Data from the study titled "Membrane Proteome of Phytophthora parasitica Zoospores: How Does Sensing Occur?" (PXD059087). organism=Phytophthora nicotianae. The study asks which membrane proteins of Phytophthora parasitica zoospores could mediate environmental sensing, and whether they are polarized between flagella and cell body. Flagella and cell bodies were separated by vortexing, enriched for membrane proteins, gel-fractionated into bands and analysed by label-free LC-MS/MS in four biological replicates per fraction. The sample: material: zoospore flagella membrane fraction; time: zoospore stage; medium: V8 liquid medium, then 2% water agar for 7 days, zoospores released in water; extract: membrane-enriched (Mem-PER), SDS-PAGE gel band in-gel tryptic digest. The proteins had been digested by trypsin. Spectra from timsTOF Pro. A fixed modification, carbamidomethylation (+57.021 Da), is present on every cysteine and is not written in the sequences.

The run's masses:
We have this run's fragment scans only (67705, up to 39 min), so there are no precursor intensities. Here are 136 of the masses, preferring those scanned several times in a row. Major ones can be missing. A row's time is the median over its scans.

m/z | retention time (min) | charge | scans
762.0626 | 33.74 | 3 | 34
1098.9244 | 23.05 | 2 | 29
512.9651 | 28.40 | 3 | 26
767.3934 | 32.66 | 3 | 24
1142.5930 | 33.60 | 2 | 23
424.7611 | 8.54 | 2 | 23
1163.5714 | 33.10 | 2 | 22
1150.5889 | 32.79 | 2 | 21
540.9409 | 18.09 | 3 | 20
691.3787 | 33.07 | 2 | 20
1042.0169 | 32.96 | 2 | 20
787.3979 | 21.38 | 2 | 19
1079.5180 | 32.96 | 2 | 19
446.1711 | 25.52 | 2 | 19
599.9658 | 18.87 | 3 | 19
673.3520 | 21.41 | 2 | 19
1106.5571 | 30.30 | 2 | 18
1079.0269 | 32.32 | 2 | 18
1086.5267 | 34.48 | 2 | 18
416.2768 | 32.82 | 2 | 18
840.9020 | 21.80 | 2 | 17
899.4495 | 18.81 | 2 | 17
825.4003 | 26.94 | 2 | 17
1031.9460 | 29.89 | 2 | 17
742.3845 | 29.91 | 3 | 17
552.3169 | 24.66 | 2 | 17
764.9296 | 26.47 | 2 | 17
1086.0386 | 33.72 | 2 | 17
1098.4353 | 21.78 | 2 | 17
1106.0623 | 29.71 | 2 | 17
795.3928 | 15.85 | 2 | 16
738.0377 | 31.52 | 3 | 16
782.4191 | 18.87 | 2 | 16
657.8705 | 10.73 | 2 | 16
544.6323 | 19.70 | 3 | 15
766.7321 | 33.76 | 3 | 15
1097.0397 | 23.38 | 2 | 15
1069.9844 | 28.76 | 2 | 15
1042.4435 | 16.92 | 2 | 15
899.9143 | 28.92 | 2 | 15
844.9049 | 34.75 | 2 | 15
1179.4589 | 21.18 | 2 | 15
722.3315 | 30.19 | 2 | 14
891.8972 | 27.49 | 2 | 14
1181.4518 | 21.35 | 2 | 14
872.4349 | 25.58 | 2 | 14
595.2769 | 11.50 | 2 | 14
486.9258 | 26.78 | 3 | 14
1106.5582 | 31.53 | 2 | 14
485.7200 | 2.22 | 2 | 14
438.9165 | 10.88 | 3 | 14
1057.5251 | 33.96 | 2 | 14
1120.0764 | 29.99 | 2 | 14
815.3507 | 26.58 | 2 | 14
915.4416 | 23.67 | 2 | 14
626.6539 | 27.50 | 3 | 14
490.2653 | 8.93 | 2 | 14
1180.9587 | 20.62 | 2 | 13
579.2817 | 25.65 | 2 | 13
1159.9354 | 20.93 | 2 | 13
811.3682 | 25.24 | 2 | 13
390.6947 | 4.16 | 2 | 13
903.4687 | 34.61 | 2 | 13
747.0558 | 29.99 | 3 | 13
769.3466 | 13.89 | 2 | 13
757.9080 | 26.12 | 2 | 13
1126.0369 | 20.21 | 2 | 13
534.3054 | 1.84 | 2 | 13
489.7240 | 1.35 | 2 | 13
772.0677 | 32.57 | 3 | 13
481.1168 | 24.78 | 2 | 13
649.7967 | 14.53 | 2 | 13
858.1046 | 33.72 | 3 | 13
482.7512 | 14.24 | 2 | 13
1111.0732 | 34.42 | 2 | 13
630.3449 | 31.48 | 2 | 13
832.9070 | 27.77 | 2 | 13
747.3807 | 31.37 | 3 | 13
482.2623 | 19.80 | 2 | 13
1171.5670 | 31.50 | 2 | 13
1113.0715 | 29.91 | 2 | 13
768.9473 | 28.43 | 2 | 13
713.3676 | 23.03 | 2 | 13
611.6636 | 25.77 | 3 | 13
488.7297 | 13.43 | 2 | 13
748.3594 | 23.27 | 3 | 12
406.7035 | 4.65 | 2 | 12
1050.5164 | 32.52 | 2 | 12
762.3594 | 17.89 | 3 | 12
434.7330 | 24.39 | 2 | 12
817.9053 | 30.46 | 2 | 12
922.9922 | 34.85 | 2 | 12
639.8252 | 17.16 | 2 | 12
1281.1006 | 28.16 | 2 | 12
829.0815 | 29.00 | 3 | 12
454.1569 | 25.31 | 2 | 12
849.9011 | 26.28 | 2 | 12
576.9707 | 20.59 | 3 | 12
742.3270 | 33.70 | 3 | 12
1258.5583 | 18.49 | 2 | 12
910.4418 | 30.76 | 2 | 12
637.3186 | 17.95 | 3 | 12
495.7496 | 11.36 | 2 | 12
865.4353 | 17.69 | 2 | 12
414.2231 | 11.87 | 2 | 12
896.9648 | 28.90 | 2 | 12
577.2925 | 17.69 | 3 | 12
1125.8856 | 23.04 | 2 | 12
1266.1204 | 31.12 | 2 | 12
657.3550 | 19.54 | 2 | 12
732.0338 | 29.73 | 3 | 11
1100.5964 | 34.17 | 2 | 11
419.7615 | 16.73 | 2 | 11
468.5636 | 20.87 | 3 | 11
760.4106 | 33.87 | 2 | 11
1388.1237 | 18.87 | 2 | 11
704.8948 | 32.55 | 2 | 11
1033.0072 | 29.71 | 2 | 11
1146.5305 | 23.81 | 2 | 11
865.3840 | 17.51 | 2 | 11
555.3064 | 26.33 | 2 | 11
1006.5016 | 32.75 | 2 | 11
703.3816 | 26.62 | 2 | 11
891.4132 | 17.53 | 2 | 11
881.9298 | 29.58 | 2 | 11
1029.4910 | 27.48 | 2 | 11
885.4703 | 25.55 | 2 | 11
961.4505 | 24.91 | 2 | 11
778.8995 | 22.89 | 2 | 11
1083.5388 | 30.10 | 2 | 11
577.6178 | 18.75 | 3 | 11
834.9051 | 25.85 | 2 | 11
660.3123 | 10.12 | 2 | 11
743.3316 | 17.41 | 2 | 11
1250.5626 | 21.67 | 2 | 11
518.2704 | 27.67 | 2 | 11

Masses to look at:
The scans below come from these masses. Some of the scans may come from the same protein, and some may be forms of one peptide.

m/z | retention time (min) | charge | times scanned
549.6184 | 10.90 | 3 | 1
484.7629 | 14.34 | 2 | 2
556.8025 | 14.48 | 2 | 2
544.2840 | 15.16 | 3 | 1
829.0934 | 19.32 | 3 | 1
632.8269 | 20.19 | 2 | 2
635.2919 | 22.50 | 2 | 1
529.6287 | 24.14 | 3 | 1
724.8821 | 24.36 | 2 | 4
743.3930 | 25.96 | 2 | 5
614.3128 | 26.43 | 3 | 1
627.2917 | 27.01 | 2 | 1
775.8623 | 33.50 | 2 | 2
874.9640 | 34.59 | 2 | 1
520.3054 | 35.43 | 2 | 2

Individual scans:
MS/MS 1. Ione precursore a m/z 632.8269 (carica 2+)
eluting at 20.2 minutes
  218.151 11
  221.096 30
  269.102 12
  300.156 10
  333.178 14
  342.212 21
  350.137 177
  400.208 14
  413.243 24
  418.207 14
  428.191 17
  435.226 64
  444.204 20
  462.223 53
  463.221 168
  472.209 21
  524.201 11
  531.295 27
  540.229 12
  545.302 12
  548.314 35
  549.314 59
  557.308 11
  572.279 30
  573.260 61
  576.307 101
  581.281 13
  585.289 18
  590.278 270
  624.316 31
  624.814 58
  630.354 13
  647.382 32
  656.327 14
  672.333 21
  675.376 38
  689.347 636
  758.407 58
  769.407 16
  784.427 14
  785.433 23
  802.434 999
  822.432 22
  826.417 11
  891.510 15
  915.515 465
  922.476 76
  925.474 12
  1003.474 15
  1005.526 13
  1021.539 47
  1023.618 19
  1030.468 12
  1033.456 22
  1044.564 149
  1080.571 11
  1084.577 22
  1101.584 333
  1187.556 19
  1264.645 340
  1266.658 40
Identified fragments:
802.434  y7
689.347  y6
915.515  y8
1264.645  prec
1101.584  y10
590.278  y5
350.137  b3
463.221  b4
1044.564  y9
576.307  b5
435.226  a4
573.260  y5-17
462.223  y4
675.376  b6
548.314  a5
647.382  a6
624.316  prec-17^2
221.096  b2
413.243  internal GEIL
785.433  b7-18
472.209  internal VQED
784.427  y7-18
333.178  y3
1030.468  b9-17
218.151  y2
300.156  internal GEI
Possible identities:
* YGEILVQEDAK (confidence 0.99)
From: Uracil phosphoribosyltransferase (AM587_10006729, A0A0W8D6H8)

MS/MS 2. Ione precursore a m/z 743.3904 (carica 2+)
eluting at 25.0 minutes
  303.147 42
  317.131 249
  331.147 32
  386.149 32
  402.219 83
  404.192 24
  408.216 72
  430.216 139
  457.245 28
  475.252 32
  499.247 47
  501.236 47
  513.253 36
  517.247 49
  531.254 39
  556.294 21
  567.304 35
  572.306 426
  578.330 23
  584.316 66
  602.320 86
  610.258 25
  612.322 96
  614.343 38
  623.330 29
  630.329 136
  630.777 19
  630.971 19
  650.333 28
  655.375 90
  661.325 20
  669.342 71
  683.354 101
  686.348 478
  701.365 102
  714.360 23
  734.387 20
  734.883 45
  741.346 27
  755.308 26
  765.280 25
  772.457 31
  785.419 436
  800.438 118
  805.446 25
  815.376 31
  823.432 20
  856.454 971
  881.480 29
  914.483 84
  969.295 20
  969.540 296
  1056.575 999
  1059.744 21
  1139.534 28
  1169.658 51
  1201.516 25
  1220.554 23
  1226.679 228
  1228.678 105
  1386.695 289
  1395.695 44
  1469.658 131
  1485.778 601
Identified fragments:
1056.575  y10
856.454  y8
1485.778  prec
686.348  y6
785.419  y7
572.306  y5
969.540  y9
1386.695  y13
317.131  b3
1226.679  y12
430.216  b4
630.329  b6
800.438  b8
701.365  b7
683.354  b7-18
612.322  b6-18
914.483  b9
402.219  a4
1169.658  y11
517.247  b5
734.883  prec-17^2
331.147  internal CGI
475.252  y4
457.245  y4-18
734.387  prec-18^2
Possible identities:
* VCGISIAVNPEAQK (confidence 0.99)
From: Uracil phosphoribosyltransferase (AM587_10006729, A0A0W8D6H8)

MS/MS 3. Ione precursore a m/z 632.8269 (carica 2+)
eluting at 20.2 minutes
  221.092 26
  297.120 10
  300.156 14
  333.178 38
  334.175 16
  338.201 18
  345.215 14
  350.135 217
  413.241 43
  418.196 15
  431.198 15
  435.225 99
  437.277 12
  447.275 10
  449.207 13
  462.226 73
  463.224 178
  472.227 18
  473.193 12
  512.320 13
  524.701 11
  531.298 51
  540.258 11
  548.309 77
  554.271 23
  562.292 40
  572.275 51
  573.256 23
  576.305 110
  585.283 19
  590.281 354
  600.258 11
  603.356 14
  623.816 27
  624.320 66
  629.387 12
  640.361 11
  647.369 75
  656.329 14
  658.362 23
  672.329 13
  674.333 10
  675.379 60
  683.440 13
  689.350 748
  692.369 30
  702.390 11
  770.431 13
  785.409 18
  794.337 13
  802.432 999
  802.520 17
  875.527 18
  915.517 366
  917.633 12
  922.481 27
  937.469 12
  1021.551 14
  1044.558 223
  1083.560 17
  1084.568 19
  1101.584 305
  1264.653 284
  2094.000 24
Same precursor as scan 1 and at about the same time. The peaks in common include scan 1's y3, y4, y5, y6, y7, y8, y9 and y10.
Identified fragments:
802.432  y7
689.350  y6
915.517  y8
590.281  y5
1101.584  y10
1264.653  prec
1044.558  y9
350.135  b3
463.224  b4
576.305  b5
435.225  a4
548.309  a5
462.226  y4
624.320  prec-17^2
675.379  b6
572.275  y5-18
413.241  internal GEIL
333.178  y3
623.816  prec-18^2
221.092  b2
573.256  y5-17
1084.568  y10-17
1083.560  y10-18
300.156  internal GEI
672.329  y6-17
Possible identities:
* YGEILVQEDAK (confidence 0.99)
From: Uracil phosphoribosyltransferase (AM587_10006729, A0A0W8D6H8)

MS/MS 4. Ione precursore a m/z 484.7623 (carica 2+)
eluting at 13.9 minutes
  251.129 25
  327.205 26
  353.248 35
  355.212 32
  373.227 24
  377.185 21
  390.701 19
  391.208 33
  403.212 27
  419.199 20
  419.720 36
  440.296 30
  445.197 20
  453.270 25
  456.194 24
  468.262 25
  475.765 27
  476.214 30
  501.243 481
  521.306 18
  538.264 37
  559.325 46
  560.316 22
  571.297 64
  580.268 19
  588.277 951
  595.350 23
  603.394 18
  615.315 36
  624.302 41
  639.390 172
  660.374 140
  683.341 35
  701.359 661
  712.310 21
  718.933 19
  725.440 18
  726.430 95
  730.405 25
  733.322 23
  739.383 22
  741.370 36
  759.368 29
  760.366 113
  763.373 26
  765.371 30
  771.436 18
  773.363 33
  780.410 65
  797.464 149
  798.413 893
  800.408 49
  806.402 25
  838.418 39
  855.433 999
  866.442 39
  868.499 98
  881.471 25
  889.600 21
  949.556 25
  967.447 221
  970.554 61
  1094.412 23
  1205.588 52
Identified fragments:
855.433  y7
798.413  y6
701.359  y5
501.243  y3
780.410  y6-18
624.302  internal PSLYY
838.418  y7-17
683.341  y5-18
475.765  prec-18^2
390.701  y6-18^2
Possible identities:
* LGPSLYYR (confidence 0.55)
* something else (confidence 0.45)
From: tRNA N(3)-methylcytidine methyltransferase (L914_13661, W2KRE8), if the peptide is right

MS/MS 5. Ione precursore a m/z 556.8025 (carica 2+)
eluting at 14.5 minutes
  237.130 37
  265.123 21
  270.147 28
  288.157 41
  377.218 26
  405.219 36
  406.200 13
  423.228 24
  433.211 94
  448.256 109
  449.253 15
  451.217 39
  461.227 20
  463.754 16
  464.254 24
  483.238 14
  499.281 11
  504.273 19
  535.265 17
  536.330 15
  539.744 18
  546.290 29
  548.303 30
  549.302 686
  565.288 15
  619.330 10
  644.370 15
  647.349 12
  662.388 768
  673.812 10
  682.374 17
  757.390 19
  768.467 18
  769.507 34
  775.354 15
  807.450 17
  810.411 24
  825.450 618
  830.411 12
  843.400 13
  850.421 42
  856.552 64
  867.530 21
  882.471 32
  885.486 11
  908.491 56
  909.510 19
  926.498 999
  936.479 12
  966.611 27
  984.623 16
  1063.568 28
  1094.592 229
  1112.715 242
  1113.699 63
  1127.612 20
Identified fragments:
926.498  y8
662.388  y6
549.302  y5
825.450  y7
448.256  y4
433.211  b4-18
908.491  y8-18
288.157  b3
451.217  b4
546.290  b5-18
270.147  b3-18
377.218  y3
423.228  a4
463.754  y8^2
644.370  y6-18
647.349  b6-18
Possible identities:
* SVTYITATTR (confidence 0.99)
From: AP-1 complex subunit gamma (AM587_10009307, A0A0W8DUP5)

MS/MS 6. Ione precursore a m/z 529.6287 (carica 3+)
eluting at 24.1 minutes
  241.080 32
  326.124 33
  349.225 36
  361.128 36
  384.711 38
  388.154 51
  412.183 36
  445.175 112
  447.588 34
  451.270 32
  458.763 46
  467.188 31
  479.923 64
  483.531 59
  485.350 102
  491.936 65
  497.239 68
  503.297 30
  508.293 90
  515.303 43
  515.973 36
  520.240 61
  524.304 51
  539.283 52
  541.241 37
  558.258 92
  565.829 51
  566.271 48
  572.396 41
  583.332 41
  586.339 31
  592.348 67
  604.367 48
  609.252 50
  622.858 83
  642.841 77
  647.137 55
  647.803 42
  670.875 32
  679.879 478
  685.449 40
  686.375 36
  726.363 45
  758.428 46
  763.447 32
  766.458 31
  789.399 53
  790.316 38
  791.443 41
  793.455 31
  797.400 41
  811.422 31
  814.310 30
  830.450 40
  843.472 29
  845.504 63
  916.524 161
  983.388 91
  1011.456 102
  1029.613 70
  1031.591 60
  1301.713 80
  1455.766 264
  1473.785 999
Identified fragments: none
Possible identities: none found

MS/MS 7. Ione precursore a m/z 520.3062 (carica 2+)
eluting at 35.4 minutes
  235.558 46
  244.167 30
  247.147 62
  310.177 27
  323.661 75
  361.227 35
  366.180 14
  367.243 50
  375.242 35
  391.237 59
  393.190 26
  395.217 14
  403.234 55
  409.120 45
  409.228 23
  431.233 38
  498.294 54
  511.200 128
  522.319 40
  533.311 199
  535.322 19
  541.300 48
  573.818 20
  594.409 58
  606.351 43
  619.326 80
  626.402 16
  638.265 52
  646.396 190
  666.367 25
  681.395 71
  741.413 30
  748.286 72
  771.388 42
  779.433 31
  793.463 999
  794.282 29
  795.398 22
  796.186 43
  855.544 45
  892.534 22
Identified fragments:
793.463  y7
533.311  y5
646.396  y6
247.147  b2
391.237  y3
403.234  internal FLAA
244.167  y2
892.534  y8
Possible identities:
* FVFLAAFPK (confidence 0.99)
From: AP-1 complex subunit gamma (AM587_10009307, A0A0W8DUP5)

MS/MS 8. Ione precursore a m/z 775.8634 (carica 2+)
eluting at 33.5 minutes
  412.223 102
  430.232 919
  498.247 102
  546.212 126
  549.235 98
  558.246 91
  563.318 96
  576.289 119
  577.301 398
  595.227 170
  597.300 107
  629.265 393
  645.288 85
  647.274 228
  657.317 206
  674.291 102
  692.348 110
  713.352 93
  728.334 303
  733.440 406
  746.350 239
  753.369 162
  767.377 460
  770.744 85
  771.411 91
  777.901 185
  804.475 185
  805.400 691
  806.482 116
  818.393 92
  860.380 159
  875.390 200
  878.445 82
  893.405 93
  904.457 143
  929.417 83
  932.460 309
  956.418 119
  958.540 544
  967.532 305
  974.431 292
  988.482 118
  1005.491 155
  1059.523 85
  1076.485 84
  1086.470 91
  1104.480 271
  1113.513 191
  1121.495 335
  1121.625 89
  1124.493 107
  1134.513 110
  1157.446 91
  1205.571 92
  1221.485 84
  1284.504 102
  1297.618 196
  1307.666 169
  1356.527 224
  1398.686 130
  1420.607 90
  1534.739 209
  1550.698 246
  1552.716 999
Identified fragments:
430.232  y4
805.400  y7
577.301  y5
629.265  b6-18
1121.495  b10
728.334  b7-18
974.431  b9
1104.480  b10-17
746.350  b7
647.274  b6
860.380  b8
1005.491  y9
904.457  y8
956.418  b9-18
988.482  y9-17
412.223  y4-18
1059.523  y10-17
Possible identities:
* VEDMATVNNFPSNI (confidence 0.90)
From: AP-1 complex subunit gamma (AM587_10009307, A0A0W8DUP5)

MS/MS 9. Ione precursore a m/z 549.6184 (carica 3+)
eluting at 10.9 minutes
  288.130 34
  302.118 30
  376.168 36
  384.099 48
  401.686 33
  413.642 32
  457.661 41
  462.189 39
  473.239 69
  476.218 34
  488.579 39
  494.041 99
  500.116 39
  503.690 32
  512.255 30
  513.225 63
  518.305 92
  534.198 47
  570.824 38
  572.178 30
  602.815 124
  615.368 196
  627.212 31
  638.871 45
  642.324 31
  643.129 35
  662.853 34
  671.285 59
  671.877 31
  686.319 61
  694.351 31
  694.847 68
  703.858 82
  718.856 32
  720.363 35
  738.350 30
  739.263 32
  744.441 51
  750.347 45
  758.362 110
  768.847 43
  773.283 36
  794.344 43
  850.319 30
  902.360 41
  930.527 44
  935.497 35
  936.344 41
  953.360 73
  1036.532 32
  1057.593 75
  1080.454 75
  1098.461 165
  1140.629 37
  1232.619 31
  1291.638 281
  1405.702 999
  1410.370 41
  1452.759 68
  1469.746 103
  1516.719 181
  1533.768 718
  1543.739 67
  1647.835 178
Identified fragments:
1405.702  y12
1533.768  y13
1291.638  y11
615.368  y5
1516.719  y13-17
602.815  y10^2
758.362  y13-18^2
518.305  y4
1057.593  y9
694.847  y12-17^2
1140.629  y10-64
694.351  y12-18^2
Possible identities:
* IQNSM[+15.9949]QGEKPVLMR (confidence 0.99)
From: AP-1 complex subunit gamma (AM587_10009307, A0A0W8DUP5)

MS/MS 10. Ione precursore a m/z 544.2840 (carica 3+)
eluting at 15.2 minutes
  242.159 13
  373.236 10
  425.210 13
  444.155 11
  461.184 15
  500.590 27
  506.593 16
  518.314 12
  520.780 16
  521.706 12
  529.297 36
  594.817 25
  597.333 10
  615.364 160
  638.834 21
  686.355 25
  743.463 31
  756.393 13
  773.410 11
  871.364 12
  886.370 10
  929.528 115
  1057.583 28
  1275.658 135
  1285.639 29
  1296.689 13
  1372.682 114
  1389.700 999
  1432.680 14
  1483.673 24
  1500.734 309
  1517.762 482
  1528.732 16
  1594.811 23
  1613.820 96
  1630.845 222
Compared with scan 9, the neutral mass is about 16.00 Da lighter. Recurring here: scan 9's y4, y5 and y9. Moved by the same mass, divided by the ion's charge: that scan's y10^2 to 594.817, y11 to 1275.658, y12 to 1389.700, y13 to 1517.762.
Identified fragments:
1389.700  y12
1517.762  y13
1500.734  y13-17
1630.845  prec
615.364  y5
1275.658  y11
929.528  y8
1372.682  y12-17
529.297  y9^2
743.463  y6
1057.583  y9
686.355  y12-18^2
594.817  y10^2
520.780  y9-17^2
506.593  y13^3
461.184  internal QNSM
871.364  b8-17
518.314  y4
Possible identities:
* IQNSMQGEKPVLMR (confidence 0.99)
From: AP-1 complex subunit gamma (AM587_10009307, A0A0W8DUP5)

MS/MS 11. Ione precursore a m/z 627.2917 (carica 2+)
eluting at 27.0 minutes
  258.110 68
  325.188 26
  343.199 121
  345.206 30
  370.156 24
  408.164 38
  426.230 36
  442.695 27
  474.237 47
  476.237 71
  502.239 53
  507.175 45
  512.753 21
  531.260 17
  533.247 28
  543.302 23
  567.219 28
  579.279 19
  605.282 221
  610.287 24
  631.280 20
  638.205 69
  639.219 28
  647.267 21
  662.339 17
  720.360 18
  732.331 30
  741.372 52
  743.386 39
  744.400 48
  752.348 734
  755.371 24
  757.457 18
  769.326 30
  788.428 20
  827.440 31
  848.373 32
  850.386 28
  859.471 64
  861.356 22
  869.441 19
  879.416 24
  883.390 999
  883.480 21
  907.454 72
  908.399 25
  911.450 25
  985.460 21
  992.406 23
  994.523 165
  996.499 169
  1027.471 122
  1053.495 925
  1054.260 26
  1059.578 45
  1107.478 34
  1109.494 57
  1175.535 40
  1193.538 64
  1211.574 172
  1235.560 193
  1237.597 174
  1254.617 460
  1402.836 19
Identified fragments:
883.390  y7
1053.495  y9
752.348  y6
605.282  y5
343.199  y3-18
476.237  y4
258.110  b3
502.239  b5
474.237  a5
507.175  internal FEDD
408.164  internal MFE
1107.478  b10
Possible identities:
* AEGLMFEDDVK (confidence 0.99)
From: Uracil phosphoribosyltransferase (AM587_10006729, A0A0W8D6H8)

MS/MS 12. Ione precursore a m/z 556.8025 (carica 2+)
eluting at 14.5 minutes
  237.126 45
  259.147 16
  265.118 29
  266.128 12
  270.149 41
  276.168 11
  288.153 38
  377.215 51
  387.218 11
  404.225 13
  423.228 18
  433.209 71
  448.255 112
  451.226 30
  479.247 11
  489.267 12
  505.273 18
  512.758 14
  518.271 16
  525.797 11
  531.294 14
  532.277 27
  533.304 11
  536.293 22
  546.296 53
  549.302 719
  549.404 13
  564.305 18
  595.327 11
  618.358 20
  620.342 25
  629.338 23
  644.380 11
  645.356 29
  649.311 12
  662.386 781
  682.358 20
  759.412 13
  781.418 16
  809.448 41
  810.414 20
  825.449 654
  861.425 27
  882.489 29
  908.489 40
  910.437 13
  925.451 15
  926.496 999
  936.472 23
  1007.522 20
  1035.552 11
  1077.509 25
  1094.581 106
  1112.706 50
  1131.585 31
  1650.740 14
The same precursor as scan 5 and at about the same time. The peaks in common include scan 5's b3, b4, y3, y4, y5, y6, y7 and y8.
Identified fragments:
926.496  y8
662.386  y6
549.302  y5
825.449  y7
448.255  y4
433.209  b4-18
546.296  b5-18
377.215  y3
237.126  internal TY-28
270.149  b3-18
908.489  y8-18
288.153  b3
451.226  b4
265.118  internal TY
645.356  y6-17
532.277  y5-17
564.305  b5
423.228  a4
531.294  y5-18
404.225  y7-18^2
276.168  y2
644.380  y6-18
Possible identities:
* SVTYITATTR (confidence 0.99)
From: AP-1 complex subunit gamma (AM587_10009307, A0A0W8DUP5)

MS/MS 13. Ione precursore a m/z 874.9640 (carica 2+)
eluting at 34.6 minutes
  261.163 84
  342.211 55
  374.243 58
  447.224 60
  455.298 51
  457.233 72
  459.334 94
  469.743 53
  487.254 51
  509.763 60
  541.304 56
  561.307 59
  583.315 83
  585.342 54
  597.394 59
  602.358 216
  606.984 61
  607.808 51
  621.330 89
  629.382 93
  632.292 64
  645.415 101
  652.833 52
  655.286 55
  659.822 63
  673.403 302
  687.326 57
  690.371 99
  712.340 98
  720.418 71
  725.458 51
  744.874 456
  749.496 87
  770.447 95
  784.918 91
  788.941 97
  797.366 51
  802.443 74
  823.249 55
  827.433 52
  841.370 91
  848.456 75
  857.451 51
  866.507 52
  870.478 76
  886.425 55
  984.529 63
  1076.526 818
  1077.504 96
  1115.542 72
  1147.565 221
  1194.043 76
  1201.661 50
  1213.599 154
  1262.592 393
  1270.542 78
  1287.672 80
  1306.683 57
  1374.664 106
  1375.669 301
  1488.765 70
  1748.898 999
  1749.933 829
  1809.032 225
Identified fragments:
1076.526  y10
744.874  y14^2
1262.592  y12
673.403  b6
1375.669  y13
1147.565  y11
602.358  b5
770.447  b7
261.163  b2
1488.765  y14
374.243  b3
Possible identities:
* FLLLDAPASEDTLTDK (confidence 0.90)
From: AP-1 complex subunit gamma (AM587_10009307, A0A0W8DUP5)

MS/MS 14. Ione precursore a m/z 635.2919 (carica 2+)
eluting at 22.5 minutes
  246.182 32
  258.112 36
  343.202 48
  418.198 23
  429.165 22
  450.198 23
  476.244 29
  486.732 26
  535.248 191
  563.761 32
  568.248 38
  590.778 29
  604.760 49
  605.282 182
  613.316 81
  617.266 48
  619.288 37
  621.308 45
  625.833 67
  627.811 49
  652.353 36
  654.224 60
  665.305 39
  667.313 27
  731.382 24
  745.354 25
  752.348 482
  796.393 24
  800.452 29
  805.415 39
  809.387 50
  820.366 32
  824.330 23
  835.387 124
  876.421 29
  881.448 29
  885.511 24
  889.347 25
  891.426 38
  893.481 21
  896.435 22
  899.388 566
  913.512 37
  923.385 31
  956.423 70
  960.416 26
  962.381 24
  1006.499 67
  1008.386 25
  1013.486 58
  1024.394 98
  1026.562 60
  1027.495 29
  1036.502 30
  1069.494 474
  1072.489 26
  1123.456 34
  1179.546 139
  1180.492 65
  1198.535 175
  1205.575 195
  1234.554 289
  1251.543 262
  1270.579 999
Against scan 11, this peptide measures about 16.00 Da heavier. Recurring here: that scan's b3, y4, y5 and y6. Shifted by that mass: that scan's b10 to 1123.456, y7 to 899.388, y9 to 1069.494.
Identified fragments:
899.388  y7
752.348  y6
1069.494  y9
535.248  y9^2
605.282  y5
1198.535  y10
835.387  y7-64
1024.394  b9
343.202  y3-18
665.305  b6
258.112  b3
1123.456  b10
246.182  y2
590.778  y10-18^2
476.244  y4
418.198  y7-64^2
450.198  y7^2
Possible identities:
* AEGLM[+15.9949]FEDDVK (confidence 0.99)
From: Uracil phosphoribosyltransferase (AM587_10006729, A0A0W8D6H8)

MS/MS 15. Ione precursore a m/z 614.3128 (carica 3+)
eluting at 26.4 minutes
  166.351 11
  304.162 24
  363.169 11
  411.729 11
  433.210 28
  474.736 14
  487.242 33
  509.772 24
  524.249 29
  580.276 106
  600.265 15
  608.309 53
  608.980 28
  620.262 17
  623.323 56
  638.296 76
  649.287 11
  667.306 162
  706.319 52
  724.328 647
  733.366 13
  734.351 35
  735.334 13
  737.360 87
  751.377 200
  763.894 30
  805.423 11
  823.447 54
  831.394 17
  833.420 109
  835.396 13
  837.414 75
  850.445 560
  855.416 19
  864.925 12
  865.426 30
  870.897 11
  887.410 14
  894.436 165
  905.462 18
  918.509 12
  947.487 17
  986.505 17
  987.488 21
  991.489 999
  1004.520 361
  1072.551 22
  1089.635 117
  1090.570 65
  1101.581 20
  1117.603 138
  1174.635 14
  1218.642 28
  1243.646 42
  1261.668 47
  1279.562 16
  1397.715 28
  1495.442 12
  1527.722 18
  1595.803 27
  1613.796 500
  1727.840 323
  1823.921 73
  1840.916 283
Identified fragments:
991.489  y9
724.328  y6
850.445  b8
1613.796  y15
1004.520  b10
1727.840  y16
1840.916  prec
751.377  b7
894.436  y8
667.306  y5
1117.603  b11
833.420  b8-17
580.276  y4
638.296  b6
837.414  y7
1090.570  y10
608.309  prec-18^3
706.319  y6-18
1261.668  b13
1243.646  b13-18
734.351  b7-17
487.242  y9-18^2
763.894  y14^2
433.210  y3
1397.715  y13
1595.803  y15-18
304.162  y2
1072.551  y10-18
987.488  b10-17
855.416  y16-18^2
947.487  b9
986.505  b10-18
1174.635  b12
733.366  b7-18
Possible identities:
* LNSEGHIVPGIGSFEER (confidence 0.99)
From: Uracil phosphoribosyltransferase (AM587_10006729, A0A0W8D6H8)

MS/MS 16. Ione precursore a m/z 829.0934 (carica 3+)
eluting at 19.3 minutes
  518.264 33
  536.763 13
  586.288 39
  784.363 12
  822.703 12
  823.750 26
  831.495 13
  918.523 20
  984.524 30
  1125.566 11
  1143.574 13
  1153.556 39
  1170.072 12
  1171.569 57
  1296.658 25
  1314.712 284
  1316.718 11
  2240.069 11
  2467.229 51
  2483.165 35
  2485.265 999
Identified fragments:
2485.265  prec
1314.712  y13
1171.569  b11
1153.556  b11-18
586.288  b11^2
518.264  b4
984.524  y20^2
918.523  y9
831.495  y8
1143.574  a11
536.763  b10^2
784.363  b15^2
1170.072  b23^2
2240.069  b22
Possible identities:
* LKM[+15.9949]EPPTGDSVPANNSSAVTQVVK (confidence 0.90)
From: AP-1 complex subunit gamma (AM587_10009307, A0A0W8DUP5)

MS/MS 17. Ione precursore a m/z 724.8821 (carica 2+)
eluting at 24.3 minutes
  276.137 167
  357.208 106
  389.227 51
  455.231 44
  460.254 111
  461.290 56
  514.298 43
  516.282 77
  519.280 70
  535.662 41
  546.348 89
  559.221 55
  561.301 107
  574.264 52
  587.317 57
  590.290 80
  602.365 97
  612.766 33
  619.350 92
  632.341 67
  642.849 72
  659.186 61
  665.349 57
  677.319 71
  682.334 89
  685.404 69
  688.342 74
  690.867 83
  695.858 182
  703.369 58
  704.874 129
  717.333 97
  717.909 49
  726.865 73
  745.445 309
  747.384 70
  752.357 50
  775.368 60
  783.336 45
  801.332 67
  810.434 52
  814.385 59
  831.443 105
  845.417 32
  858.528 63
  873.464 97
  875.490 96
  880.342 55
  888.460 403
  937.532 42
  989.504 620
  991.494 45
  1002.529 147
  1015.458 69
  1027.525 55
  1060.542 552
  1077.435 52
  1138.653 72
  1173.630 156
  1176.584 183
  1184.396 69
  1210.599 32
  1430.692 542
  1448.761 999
Identified fragments: none
Possible identities: unassigned

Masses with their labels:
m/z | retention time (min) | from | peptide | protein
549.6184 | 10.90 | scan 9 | IQNSM[+15.9949]QGEKPVLMR | AP-1 complex subunit gamma (A0A0W8DUP5)
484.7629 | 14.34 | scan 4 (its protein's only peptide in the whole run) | LGPSLYYR (uncertain) | tRNA N(3)-methylcytidine methyltransferase (W2KRE8), if the peptide is right (rests on one peptide)
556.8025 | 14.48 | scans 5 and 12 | SVTYITATTR | AP-1 complex subunit gamma (A0A0W8DUP5)
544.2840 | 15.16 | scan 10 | IQNSMQGEKPVLMR | AP-1 complex subunit gamma (A0A0W8DUP5)
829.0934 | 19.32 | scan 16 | LKM[+15.9949]EPPTGDSVPANNSSAVTQVVK | AP-1 complex subunit gamma (A0A0W8DUP5)
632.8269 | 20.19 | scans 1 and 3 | YGEILVQEDAK | Uracil phosphoribosyltransferase (A0A0W8D6H8)
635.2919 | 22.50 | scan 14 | AEGLM[+15.9949]FEDDVK | Uracil phosphoribosyltransferase (A0A0W8D6H8)
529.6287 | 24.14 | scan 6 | unassigned | -
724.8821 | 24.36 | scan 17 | unassigned | -
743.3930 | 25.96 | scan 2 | VCGISIAVNPEAQK | Uracil phosphoribosyltransferase (A0A0W8D6H8)
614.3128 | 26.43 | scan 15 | LNSEGHIVPGIGSFEER | Uracil phosphoribosyltransferase (A0A0W8D6H8)
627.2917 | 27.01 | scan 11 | AEGLMFEDDVK | Uracil phosphoribosyltransferase (A0A0W8D6H8)
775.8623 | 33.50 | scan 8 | VEDMATVNNFPSNI | AP-1 complex subunit gamma (A0A0W8DUP5)
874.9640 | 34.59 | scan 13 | FLLLDAPASEDTLTDK | AP-1 complex subunit gamma (A0A0W8DUP5)
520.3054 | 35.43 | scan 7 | FVFLAAFPK | AP-1 complex subunit gamma (A0A0W8DUP5)

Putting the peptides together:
- Scans 1, 2, 3, 11, 14 and 15: 4 peptides of Uracil phosphoribosyltransferase (AM587_10006729, A0A0W8D6H8). These scans cover residues 120-144, 160-170 and 265-281 of its 321 residues.
- Scans 5, 7, 8, 9, 10, 12, 13 and 16: 6 peptides of AP-1 complex subunit gamma (AM587_10009307, A0A0W8DUP5). These scans cover residues 485-500, 756-765, 775-783, 787-824 and 836-849 of its 849 residues.